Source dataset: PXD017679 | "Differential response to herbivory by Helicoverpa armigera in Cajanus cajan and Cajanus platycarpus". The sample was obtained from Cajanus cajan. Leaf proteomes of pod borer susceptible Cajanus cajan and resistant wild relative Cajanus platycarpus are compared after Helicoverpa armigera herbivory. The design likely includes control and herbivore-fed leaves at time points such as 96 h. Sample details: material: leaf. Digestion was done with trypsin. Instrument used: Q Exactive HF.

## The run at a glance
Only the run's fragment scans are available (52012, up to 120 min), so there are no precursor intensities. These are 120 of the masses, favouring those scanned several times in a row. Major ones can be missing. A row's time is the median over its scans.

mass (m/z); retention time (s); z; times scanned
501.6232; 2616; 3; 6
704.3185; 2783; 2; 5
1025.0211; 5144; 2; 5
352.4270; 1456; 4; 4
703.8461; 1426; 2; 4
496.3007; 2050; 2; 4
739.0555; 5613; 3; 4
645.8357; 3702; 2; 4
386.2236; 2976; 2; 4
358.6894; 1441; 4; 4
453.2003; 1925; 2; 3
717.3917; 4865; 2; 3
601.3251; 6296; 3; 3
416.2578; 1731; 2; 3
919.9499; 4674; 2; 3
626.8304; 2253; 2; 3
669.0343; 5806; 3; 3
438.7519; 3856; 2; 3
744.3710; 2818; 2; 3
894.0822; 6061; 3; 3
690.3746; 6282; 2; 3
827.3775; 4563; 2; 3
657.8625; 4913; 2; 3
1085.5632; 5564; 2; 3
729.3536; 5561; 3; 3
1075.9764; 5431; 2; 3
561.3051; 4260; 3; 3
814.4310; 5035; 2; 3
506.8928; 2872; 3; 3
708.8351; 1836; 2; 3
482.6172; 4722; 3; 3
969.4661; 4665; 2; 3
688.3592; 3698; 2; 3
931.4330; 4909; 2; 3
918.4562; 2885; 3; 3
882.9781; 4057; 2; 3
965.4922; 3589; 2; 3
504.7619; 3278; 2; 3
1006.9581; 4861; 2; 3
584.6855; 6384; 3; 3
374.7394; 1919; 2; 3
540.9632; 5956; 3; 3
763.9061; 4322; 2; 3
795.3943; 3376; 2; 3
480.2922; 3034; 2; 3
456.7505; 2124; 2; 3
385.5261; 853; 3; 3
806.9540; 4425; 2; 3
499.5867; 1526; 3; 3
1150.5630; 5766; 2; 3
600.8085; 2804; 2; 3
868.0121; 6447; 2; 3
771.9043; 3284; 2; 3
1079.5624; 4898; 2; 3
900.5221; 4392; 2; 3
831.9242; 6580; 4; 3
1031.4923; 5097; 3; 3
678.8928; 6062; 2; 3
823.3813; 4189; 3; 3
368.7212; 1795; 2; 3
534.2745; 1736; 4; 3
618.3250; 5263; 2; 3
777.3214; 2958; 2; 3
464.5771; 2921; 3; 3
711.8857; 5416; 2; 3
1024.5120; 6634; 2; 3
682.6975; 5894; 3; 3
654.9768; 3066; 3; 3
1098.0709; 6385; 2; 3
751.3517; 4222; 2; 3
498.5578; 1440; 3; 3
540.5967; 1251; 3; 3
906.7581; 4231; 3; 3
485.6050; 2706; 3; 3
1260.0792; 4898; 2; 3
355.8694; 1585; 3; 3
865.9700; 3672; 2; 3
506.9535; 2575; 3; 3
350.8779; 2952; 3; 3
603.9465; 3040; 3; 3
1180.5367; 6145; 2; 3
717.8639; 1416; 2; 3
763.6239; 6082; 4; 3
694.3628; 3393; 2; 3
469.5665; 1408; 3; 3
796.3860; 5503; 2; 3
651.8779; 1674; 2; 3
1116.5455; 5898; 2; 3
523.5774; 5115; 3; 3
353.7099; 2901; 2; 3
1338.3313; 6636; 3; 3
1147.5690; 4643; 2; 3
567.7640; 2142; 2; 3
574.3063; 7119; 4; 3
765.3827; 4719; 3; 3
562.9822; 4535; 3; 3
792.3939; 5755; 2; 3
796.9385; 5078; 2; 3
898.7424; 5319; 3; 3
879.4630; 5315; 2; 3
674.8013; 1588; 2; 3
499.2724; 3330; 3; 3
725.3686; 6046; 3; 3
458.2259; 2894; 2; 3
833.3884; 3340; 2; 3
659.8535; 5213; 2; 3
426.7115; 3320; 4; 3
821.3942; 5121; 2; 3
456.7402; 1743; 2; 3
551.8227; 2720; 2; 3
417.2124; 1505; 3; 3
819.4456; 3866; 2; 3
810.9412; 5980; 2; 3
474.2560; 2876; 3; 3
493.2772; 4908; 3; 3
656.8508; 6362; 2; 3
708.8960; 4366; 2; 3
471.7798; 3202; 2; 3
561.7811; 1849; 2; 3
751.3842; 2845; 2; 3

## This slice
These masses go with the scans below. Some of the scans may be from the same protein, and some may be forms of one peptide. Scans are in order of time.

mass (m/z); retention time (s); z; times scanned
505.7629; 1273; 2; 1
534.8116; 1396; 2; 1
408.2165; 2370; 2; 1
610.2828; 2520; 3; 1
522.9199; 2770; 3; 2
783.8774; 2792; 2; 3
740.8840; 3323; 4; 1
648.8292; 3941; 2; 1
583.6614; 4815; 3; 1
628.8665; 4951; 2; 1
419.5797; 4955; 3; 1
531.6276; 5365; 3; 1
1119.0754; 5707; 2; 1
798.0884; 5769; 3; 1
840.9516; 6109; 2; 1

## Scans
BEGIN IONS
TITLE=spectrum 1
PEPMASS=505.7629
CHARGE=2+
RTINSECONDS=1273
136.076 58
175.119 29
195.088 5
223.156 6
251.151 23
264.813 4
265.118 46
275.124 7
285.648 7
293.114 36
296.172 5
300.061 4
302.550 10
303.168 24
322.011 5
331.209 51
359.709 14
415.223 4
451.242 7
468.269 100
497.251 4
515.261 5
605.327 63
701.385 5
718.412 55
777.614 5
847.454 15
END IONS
Proposed peptide: YELHHGVR, probability 99%
Protein: Chaperone protein clpB 2 (KK1_019326, A0A151TCE6)
Fragment matches:
ion	m/z
y1	175.119
y3	331.209
y4	468.269
y5	605.327
y5 2+	303.168
y6	718.412
y6 2+	359.709
y7	847.454
b2	293.114
y4-NH3	451.242
y6-NH3	701.385
y7-H2O 2+	415.223
a2	265.118
precursor-NH3 2+	497.251
internal-HG	195.088
internal-LH-CO	223.156
internal-LH	251.151
internal-HH	275.124
immonium Y	136.076

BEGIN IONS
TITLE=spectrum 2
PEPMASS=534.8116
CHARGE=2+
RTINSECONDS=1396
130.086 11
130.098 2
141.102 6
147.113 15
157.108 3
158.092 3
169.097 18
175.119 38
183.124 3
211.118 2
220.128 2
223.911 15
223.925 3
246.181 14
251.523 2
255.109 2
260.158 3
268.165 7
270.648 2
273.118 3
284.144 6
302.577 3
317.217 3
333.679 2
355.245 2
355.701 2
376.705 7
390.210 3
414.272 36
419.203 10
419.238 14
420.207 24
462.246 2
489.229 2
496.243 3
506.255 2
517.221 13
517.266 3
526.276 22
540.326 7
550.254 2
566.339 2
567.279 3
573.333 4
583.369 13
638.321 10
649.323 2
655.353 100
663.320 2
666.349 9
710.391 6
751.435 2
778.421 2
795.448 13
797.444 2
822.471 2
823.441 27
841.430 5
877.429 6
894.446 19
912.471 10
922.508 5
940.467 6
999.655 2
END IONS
Proposed peptide: RVVGQDPAVK, probability 99%
Protein: Chaperone protein clpB 2 (KK1_019326, A0A151TCE6)
Fragment matches:
ion	m/z
y1	147.113
y2	246.181
y3	317.217
y4	414.272
b3	355.245
b5	540.326
b6	655.353
b7 2+	376.705
b8	823.441
b9	922.508
y1-NH3	130.086
b6-NH3	638.321
a8	795.448
internal-PA-CO	141.102
internal-PA	169.097
internal-PAV	268.165

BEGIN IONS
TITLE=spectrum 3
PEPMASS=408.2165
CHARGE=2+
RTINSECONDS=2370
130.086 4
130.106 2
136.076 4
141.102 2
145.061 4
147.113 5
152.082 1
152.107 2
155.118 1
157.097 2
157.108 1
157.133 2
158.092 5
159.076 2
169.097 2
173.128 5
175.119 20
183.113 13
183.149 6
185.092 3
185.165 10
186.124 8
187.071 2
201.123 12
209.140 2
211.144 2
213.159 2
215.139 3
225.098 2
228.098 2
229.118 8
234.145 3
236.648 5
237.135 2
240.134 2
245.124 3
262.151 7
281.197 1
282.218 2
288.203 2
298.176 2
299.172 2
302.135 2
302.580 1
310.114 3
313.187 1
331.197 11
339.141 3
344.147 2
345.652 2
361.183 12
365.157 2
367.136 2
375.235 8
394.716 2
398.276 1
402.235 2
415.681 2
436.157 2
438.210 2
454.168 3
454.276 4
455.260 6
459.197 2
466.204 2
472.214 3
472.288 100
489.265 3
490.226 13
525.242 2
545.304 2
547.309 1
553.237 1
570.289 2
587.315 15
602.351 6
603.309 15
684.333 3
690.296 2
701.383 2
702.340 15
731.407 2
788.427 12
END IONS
Proposed peptide: LDDPISR, probability 99%
Protein: Embryo-specific protein ATS3B (KK1_016332, A0A151T477)
Fragment matches:
ion	m/z
y1	175.119
y2	262.151
y3	375.235
y4	472.288
y4 2+	236.648
y5	587.315
y6	702.340
b2	229.118
b3	344.147
y1-H2O	157.108
y1-NH3	158.092
y2-NH3	245.124
y4-H2O	454.276
y4-NH3	455.260
y5-NH3	570.289
y6-H2O	684.333
a2	201.123
internal-PI-CO	183.149
internal-PI	211.144
internal-PIS	298.176
Another precursor seems to contribute: VIISAPSK (2+), giving y1 147.113, b2 213.159, y2 234.145, y3 331.197, y4 402.235, y5 489.265, y6 602.351

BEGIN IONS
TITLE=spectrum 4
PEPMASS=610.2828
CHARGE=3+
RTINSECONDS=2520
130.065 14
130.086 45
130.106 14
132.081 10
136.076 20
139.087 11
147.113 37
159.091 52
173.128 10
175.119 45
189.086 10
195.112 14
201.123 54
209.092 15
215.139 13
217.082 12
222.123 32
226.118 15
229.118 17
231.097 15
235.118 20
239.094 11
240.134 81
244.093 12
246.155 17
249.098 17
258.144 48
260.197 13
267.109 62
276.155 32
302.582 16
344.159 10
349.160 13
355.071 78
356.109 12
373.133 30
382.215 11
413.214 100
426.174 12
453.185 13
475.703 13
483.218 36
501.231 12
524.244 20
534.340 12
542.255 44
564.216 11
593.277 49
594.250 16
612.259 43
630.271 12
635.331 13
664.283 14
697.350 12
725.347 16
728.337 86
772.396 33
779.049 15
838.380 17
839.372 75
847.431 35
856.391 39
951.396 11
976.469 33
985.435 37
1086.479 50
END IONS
Proposed peptide: EKQDELTEQWEHEK, probability 99%
Protein: a variant or close relative of Chaperone protein clpB 2 (KK1_019326, A0A151TCE6)
Fragment matches:
ion	m/z
y1	147.113
y2	276.155
y3	413.214
y4	542.255
y5	728.337
y6	856.391
y7	985.435
y8	1086.479
b2	258.144
b4	501.231
b5	630.271
y1-NH3	130.086
y4-H2O	524.244
y6-H2O	838.380
y6-NH3	839.372
b2-H2O	240.134
b4-H2O	483.218
b5-H2O	612.259
b6-H2O	725.347
internal-LT	215.139
internal-TE	231.097
internal-QD	244.093
internal-EH-H2O	249.098
internal-EH	267.109
internal-QDE	373.133
internal-WEH	453.185
immonium W	159.091

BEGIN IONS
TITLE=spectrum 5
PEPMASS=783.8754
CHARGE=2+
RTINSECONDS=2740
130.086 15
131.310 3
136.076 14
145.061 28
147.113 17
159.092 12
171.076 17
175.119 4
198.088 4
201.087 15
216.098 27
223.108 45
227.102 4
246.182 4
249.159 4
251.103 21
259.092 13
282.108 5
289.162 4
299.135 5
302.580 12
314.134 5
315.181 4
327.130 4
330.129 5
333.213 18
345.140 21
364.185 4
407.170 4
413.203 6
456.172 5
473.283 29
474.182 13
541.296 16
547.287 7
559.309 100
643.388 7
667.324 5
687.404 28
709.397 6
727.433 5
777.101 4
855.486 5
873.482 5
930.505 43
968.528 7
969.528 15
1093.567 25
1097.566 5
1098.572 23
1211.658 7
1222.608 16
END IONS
Proposed peptide: SGAEEYGWKPESVK, probability 99%
Protein: Embryo-specific protein ATS3B (KK1_016332, A0A151T477)
Fragment matches:
ion	m/z
y1	147.113
y2	246.182
y3	333.213
y5	559.309
y6	687.404
y7	873.482
y8	930.505
y9	1093.567
y9 2+	547.287
y10	1222.608
b2	145.061
b3	216.098
b4	345.140
b5	474.182
y1-NH3	130.086
y5-H2O	541.296
y11-H2O 2+	667.324
b3-H2O	198.088
b4-H2O	327.130
b5-H2O	456.172
internal-AE	201.087
internal-PE	227.102
internal-EE	259.092
internal-PES	314.134
internal-WK	315.181
internal-AEE	330.129
internal-YGW	407.170
internal-PESV	413.203
immonium Y	136.076
immonium W	159.092

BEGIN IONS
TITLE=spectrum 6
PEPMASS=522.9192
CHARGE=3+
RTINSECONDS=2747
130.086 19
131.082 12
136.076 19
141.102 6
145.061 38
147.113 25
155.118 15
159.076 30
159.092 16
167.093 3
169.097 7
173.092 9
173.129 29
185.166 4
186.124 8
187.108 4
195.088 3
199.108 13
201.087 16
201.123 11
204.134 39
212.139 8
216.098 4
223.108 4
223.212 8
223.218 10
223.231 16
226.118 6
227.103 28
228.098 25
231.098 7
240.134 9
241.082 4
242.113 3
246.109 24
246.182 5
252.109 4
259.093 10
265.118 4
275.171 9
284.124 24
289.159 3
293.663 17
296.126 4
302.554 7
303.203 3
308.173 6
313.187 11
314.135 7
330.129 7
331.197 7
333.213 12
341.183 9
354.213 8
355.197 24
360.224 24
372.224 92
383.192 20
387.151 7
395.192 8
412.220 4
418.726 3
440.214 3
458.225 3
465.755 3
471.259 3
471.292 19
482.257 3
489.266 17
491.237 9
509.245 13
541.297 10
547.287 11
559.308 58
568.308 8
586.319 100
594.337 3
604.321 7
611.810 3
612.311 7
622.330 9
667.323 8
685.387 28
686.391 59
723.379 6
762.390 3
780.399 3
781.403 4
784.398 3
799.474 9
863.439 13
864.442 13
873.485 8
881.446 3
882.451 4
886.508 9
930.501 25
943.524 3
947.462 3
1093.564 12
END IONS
Same neutral mass as scan 5, in a different charge state and at about the same time. Recurring here: scan 5's y1, y2, y3, y5, y7, y8, y9 and y9 2+.
Proposed peptide: SGAEEYGWKPESVK, probability 99%
Protein: Embryo-specific protein ATS3B (KK1_016332, A0A151T477)
Fragment matches:
ion	m/z
y1	147.113
y2	246.182
y3	333.213
y5	559.308
y7	873.485
y8	930.501
y8 2+	465.755
y9	1093.564
y9 2+	547.287
y10 2+	611.810
b2	145.061
b3	216.098
y1-NH3	130.086
y5-H2O	541.297
y11-H2O 2+	667.323
internal-PES-H2O	296.126
internal-PES	314.135
internal-AEE	330.129
internal-KPE	355.197
internal-GAEE	387.151
immonium Y	136.076
immonium W	159.092

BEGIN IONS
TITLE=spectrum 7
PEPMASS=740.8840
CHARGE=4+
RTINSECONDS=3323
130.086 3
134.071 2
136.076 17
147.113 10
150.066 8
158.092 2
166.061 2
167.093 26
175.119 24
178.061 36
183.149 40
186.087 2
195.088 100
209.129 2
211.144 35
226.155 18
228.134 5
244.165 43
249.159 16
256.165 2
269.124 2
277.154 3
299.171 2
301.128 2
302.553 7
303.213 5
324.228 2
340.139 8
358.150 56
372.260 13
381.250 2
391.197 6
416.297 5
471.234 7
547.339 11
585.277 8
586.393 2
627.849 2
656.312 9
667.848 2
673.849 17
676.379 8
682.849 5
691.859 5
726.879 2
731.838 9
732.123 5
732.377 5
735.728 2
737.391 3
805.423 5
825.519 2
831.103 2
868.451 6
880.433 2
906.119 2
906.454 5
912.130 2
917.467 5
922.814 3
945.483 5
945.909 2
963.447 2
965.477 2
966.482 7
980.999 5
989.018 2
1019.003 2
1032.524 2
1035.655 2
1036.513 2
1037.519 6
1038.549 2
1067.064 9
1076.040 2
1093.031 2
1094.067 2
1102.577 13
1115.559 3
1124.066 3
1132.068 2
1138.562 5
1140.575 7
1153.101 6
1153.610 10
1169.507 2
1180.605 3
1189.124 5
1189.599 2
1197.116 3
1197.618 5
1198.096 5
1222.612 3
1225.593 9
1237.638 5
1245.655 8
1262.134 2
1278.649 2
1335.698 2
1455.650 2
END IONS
Proposed peptide: no reliable match

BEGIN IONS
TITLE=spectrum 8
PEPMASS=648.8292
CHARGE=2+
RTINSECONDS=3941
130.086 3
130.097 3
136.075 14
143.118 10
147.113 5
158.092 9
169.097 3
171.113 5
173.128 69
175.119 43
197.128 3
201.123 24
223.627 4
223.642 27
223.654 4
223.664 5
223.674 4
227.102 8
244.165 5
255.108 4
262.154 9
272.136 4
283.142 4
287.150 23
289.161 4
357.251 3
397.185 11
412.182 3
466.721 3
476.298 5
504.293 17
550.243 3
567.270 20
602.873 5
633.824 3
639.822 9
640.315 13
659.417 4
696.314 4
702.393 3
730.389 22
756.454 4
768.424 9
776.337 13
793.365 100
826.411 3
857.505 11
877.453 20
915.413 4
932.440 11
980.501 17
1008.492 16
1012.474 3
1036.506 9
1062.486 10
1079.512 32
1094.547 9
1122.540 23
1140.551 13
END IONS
Proposed peptide: SIFRPEFMNR, probability 99%
Protein: Chaperone protein clpB 2 (KK1_019326, A0A151TCE6)
Fragment matches:
ion	m/z
y1	175.119
y2	289.161
y4	567.270
y5	696.314
y6	793.365
y6 2+	397.185
b2	201.123
b4	504.293
b6	730.389
b7	877.453
b8	1008.492
b9	1122.540
y1-NH3	158.092
y2-NH3	272.136
y4-NH3	550.243
y6-NH3	776.337
y7-NH3	932.440
y7-NH3 2+	466.721
y8-NH3	1079.512
a2	173.128
a4	476.298
a6	702.393
a8	980.501
a9	1094.547
precursor-H2O 2+	639.822
precursor-NH3 2+	640.315
internal-PE	227.102

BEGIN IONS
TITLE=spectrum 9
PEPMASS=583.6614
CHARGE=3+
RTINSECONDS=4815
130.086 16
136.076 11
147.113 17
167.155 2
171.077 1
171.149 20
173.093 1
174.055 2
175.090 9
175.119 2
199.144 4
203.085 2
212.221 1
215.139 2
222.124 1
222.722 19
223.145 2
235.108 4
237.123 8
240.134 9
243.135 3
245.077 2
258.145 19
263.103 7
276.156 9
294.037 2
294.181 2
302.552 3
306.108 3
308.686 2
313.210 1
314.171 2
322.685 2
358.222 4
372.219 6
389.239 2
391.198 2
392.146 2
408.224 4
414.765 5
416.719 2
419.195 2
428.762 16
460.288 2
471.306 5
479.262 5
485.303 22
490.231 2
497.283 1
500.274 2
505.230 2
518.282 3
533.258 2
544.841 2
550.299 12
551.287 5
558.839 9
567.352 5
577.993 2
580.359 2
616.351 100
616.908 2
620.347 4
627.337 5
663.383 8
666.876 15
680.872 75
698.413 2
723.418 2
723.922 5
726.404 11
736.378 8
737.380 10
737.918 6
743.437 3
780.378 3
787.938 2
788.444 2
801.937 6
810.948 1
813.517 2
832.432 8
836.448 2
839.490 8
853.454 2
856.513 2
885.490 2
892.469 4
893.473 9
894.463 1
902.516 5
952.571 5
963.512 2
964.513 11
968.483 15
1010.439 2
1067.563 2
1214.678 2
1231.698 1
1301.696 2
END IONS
Proposed peptide: RRPYAVILFDEIEK, probability 99%
Protein: Chaperone protein clpB 2 (KK1_019326, A0A151TCE6)
Fragment matches:
ion	m/z
y1	147.113
y2	276.156
y3	389.239
y4	518.282
y6	780.378
b2	313.210
b5 2+	322.685
b6	743.437
b6 2+	372.219
b7	856.513
b7 2+	428.762
b8 2+	485.303
b9 2+	558.839
b10	1231.698
b10 2+	616.351
b11 2+	680.872
b13 2+	801.937
y1-NH3	130.086
y2-H2O	258.145
y4-H2O	500.274
y13-H2O 2+	787.938
b5-NH3	627.337
b5-NH3 2+	314.171
b6-NH3	726.404
b7-NH3	839.490
b8-NH3	952.571
b10-NH3	1214.678
internal-EI-CO	215.139
internal-YA	235.108
internal-EI	243.135
internal-DE	245.077
internal-FD	263.103
internal-FDE	392.146
internal-LFDE	505.230
immonium Y	136.076
y13-H2O 2+ isotope	788.444

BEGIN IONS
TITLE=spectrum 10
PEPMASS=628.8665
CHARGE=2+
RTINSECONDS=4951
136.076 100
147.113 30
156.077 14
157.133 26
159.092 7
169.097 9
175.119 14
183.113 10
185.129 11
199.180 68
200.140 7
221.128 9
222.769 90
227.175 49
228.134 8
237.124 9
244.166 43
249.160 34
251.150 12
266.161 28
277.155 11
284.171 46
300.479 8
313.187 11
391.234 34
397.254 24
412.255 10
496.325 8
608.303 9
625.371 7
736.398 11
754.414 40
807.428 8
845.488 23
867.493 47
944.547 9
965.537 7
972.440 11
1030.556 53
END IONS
Proposed peptide: LLYLEEVLHK, probability 99%
Protein: Chaperone protein clpB 2 (KK1_019326, A0A151TCE6)
Fragment matches:
ion	m/z
y1	147.113
y2	284.171
y3	397.254
y4	496.325
y5	625.371
y5 2+	313.187
y6	754.414
y7	867.493
y8	1030.556
b2	227.175
y2-H2O	266.161
y6-H2O	736.398
a2	199.180
internal-LY-CO	249.160
internal-LH	251.150
internal-LY	277.155
immonium Y	136.076

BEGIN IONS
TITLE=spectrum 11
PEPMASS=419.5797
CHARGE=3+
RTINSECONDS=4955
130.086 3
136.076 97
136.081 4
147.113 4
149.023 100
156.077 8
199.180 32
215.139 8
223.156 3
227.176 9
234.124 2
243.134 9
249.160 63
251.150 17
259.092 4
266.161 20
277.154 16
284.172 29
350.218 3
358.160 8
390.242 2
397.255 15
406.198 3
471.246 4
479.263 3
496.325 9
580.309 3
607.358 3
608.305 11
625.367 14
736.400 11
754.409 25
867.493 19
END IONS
Same neutral mass as scan 10, at another charge and at about the same time. Shared peaks include that scan's b2, y1, y2, y3, y4, y5, y6 and y7.
Proposed peptide: LLYLEEVLHK, probability 99%
Protein: Chaperone protein clpB 2 (KK1_019326, A0A151TCE6)
Fragment matches:
ion	m/z
y1	147.113
y2	284.172
y3	397.255
y4	496.325
y5	625.367
y6	754.409
y7	867.493
b2	227.176
b3	390.242
y1-NH3	130.086
y2-H2O	266.161
y5-H2O	607.358
y6-H2O	736.400
a2	199.180
internal-LE-CO	215.139
internal-LH-CO	223.156
internal-LE	243.134
internal-LY-CO	249.160
internal-LH	251.150
internal-EE	259.092
internal-LY	277.154
internal-VLH	350.218
internal-EEV	358.160
internal-YLE	406.198
internal-LEEV	471.246
internal-EVLH	479.263
immonium Y	136.076

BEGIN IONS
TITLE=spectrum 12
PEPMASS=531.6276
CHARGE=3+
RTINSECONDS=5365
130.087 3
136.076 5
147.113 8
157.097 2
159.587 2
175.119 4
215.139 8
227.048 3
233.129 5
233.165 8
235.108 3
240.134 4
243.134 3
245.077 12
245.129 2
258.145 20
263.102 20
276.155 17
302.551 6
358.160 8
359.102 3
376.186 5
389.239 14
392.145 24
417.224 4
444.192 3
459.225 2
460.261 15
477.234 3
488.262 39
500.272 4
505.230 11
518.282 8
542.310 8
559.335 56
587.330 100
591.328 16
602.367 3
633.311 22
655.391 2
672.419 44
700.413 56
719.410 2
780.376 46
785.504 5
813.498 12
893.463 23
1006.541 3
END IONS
Against scan 9, the neutral mass is about 156.10 Da lighter. Shared peaks include that scan's y1, y2, y3, y4 and y6. Shifted by that mass: that scan's b6 to 587.330 (b5 here), b7 to 700.413 (b6 here).
Proposed peptide: RPYAVILFDEIEK, probability 99%
Protein: Chaperone protein clpB 2 (KK1_019326, A0A151TCE6)
Fragment matches:
ion	m/z
y1	147.113
y2	276.155
y3	389.239
y4	518.282
y5	633.311
y6	780.376
y7	893.463
y8	1006.541
b3	417.224
b4	488.262
b5	587.330
b6	700.413
b7	813.498
y1-NH3	130.087
y2-H2O	258.145
y4-H2O	500.272
a5	559.335
a6	672.419
a7	785.504
internal-EI-CO	215.139
internal-YA	235.108
internal-EI	243.134
internal-DE	245.077
internal-FD	263.102
internal-DEI	358.160
internal-LFD	376.186
internal-FDE	392.145
internal-LFDE	505.230
immonium Y	136.076

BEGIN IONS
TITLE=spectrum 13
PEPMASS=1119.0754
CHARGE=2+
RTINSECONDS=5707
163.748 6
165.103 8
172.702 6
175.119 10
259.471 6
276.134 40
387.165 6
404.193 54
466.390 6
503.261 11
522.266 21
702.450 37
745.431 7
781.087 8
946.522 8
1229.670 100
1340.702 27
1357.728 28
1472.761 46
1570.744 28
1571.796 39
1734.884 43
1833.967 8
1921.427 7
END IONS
Proposed peptide: FQQVYVDQPSVEDTISILR, probability 99%
Protein: a variant or close relative of Chaperone protein clpB 2 (KK1_019326, A0A151TCE6)
Fragment matches:
ion	m/z
y1	175.119
y6	702.450
y8	946.522
y11	1229.670
y12	1357.728
y13	1472.761
y15	1734.884
y16	1833.967
b2	276.134
b3	404.193
b4	503.261
y12-NH3	1340.702
b3-NH3	387.165

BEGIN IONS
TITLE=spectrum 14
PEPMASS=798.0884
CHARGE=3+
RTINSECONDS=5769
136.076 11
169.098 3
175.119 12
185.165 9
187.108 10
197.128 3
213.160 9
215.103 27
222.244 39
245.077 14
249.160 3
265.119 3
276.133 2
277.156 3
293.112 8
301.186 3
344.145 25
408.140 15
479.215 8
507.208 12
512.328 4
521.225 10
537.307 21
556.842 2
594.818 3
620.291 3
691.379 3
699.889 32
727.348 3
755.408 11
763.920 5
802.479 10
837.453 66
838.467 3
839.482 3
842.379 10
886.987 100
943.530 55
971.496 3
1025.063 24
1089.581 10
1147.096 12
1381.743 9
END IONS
Proposed peptide: VDEYIVFQPLDRDQISSIVR, probability 99%
Protein: Chaperone protein clpB 2 (KK1_019326, A0A151TCE6)
Fragment matches:
ion	m/z
y1	175.119
y7	802.479
y9 2+	537.307
y10 2+	594.818
y12 2+	699.889
y13 2+	763.920
y14 2+	837.453
y15 2+	886.987
y16 2+	943.530
y17 2+	1025.063
y18 2+	1089.581
y19 2+	1147.096
b2	215.103
b3	344.145
b4	507.208
b5	620.291
y12-NH3	1381.743
y12-NH3 2+	691.379
y13-NH3 2+	755.408
a2	187.108
a4	479.215
internal-IV-CO	185.165
internal-IV	213.160
internal-DE	245.077
internal-YI-CO	249.160
internal-EY-CO	265.119
internal-FQ	276.133
internal-YI	277.156
internal-EY	293.112
internal-DEY	408.140
internal-DEYI	521.225
immonium Y	136.076

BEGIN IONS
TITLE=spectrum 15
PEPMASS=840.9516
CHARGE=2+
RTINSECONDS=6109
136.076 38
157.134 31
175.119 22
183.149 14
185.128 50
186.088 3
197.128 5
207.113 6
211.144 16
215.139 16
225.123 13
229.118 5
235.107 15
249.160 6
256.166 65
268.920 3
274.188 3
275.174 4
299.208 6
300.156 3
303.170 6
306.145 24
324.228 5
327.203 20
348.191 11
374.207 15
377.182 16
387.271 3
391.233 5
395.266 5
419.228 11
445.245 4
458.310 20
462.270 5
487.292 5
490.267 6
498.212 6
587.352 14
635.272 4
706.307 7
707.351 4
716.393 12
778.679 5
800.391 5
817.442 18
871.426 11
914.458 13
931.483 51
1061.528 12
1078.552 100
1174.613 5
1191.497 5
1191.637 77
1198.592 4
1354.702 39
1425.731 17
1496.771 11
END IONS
Proposed peptide: ALAAYLFNTEEALVR, probability 99%
Protein: Chaperone protein clpB 2 (KK1_019326, A0A151TCE6)
Fragment matches:
ion	m/z
y1	175.119
y2	274.188
y3	387.271
y4	458.310
y5	587.352
y6	716.393
y7	817.442
y8	931.483
y9	1078.552
y10	1191.637
y11	1354.702
y12	1425.731
y13	1496.771
b2	185.128
b3	256.166
b4	327.203
b5	490.267
y8-NH3	914.458
y9-NH3	1061.528
y10-NH3	1174.613
a2	157.134
a4	299.208
a5	462.270
internal-AY-CO	207.113
internal-AY	235.107
internal-AAY	306.145
internal-AYL	348.191
internal-LAAY	419.228
immonium Y	136.076

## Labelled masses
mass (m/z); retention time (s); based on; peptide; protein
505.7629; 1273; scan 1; YELHHGVR; Chaperone protein clpB 2 (A0A151TCE6)
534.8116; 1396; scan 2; RVVGQDPAVK; Chaperone protein clpB 2 (A0A151TCE6)
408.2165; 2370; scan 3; LDDPISR; Embryo-specific protein ATS3B (A0A151T477)
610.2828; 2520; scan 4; EKQDELTEQWEHEK; a variant or close relative of Chaperone protein clpB 2 (A0A151TCE6)
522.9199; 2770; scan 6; SGAEEYGWKPESVK; Embryo-specific protein ATS3B (A0A151T477)
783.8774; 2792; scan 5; SGAEEYGWKPESVK; Embryo-specific protein ATS3B (A0A151T477)
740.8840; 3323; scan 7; unknown; -
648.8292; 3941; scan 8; SIFRPEFMNR; Chaperone protein clpB 2 (A0A151TCE6)
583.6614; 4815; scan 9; RRPYAVILFDEIEK; Chaperone protein clpB 2 (A0A151TCE6)
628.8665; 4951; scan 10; LLYLEEVLHK; Chaperone protein clpB 2 (A0A151TCE6)
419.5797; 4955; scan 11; LLYLEEVLHK; Chaperone protein clpB 2 (A0A151TCE6)
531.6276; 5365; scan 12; RPYAVILFDEIEK; Chaperone protein clpB 2 (A0A151TCE6)
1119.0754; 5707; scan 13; FQQVYVDQPSVEDTISILR; a variant or close relative of Chaperone protein clpB 2 (A0A151TCE6)
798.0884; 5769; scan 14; VDEYIVFQPLDRDQISSIVR; Chaperone protein clpB 2 (A0A151TCE6)
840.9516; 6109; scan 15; ALAAYLFNTEEALVR; Chaperone protein clpB 2 (A0A151TCE6)

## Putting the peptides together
- Scans 1, 2, 4, 8, 9, 10, 11, 12, 13, 14 and 15: 10 peptides of Chaperone protein clpB 2 (KK1_019326, A0A151TCE6) or of its close relatives.
- Scans 3, 5 and 6: 2 peptides of Embryo-specific protein ATS3B (KK1_016332, A0A151T477). These scans cover residues 85-91 and 119-132 of its 196 residues.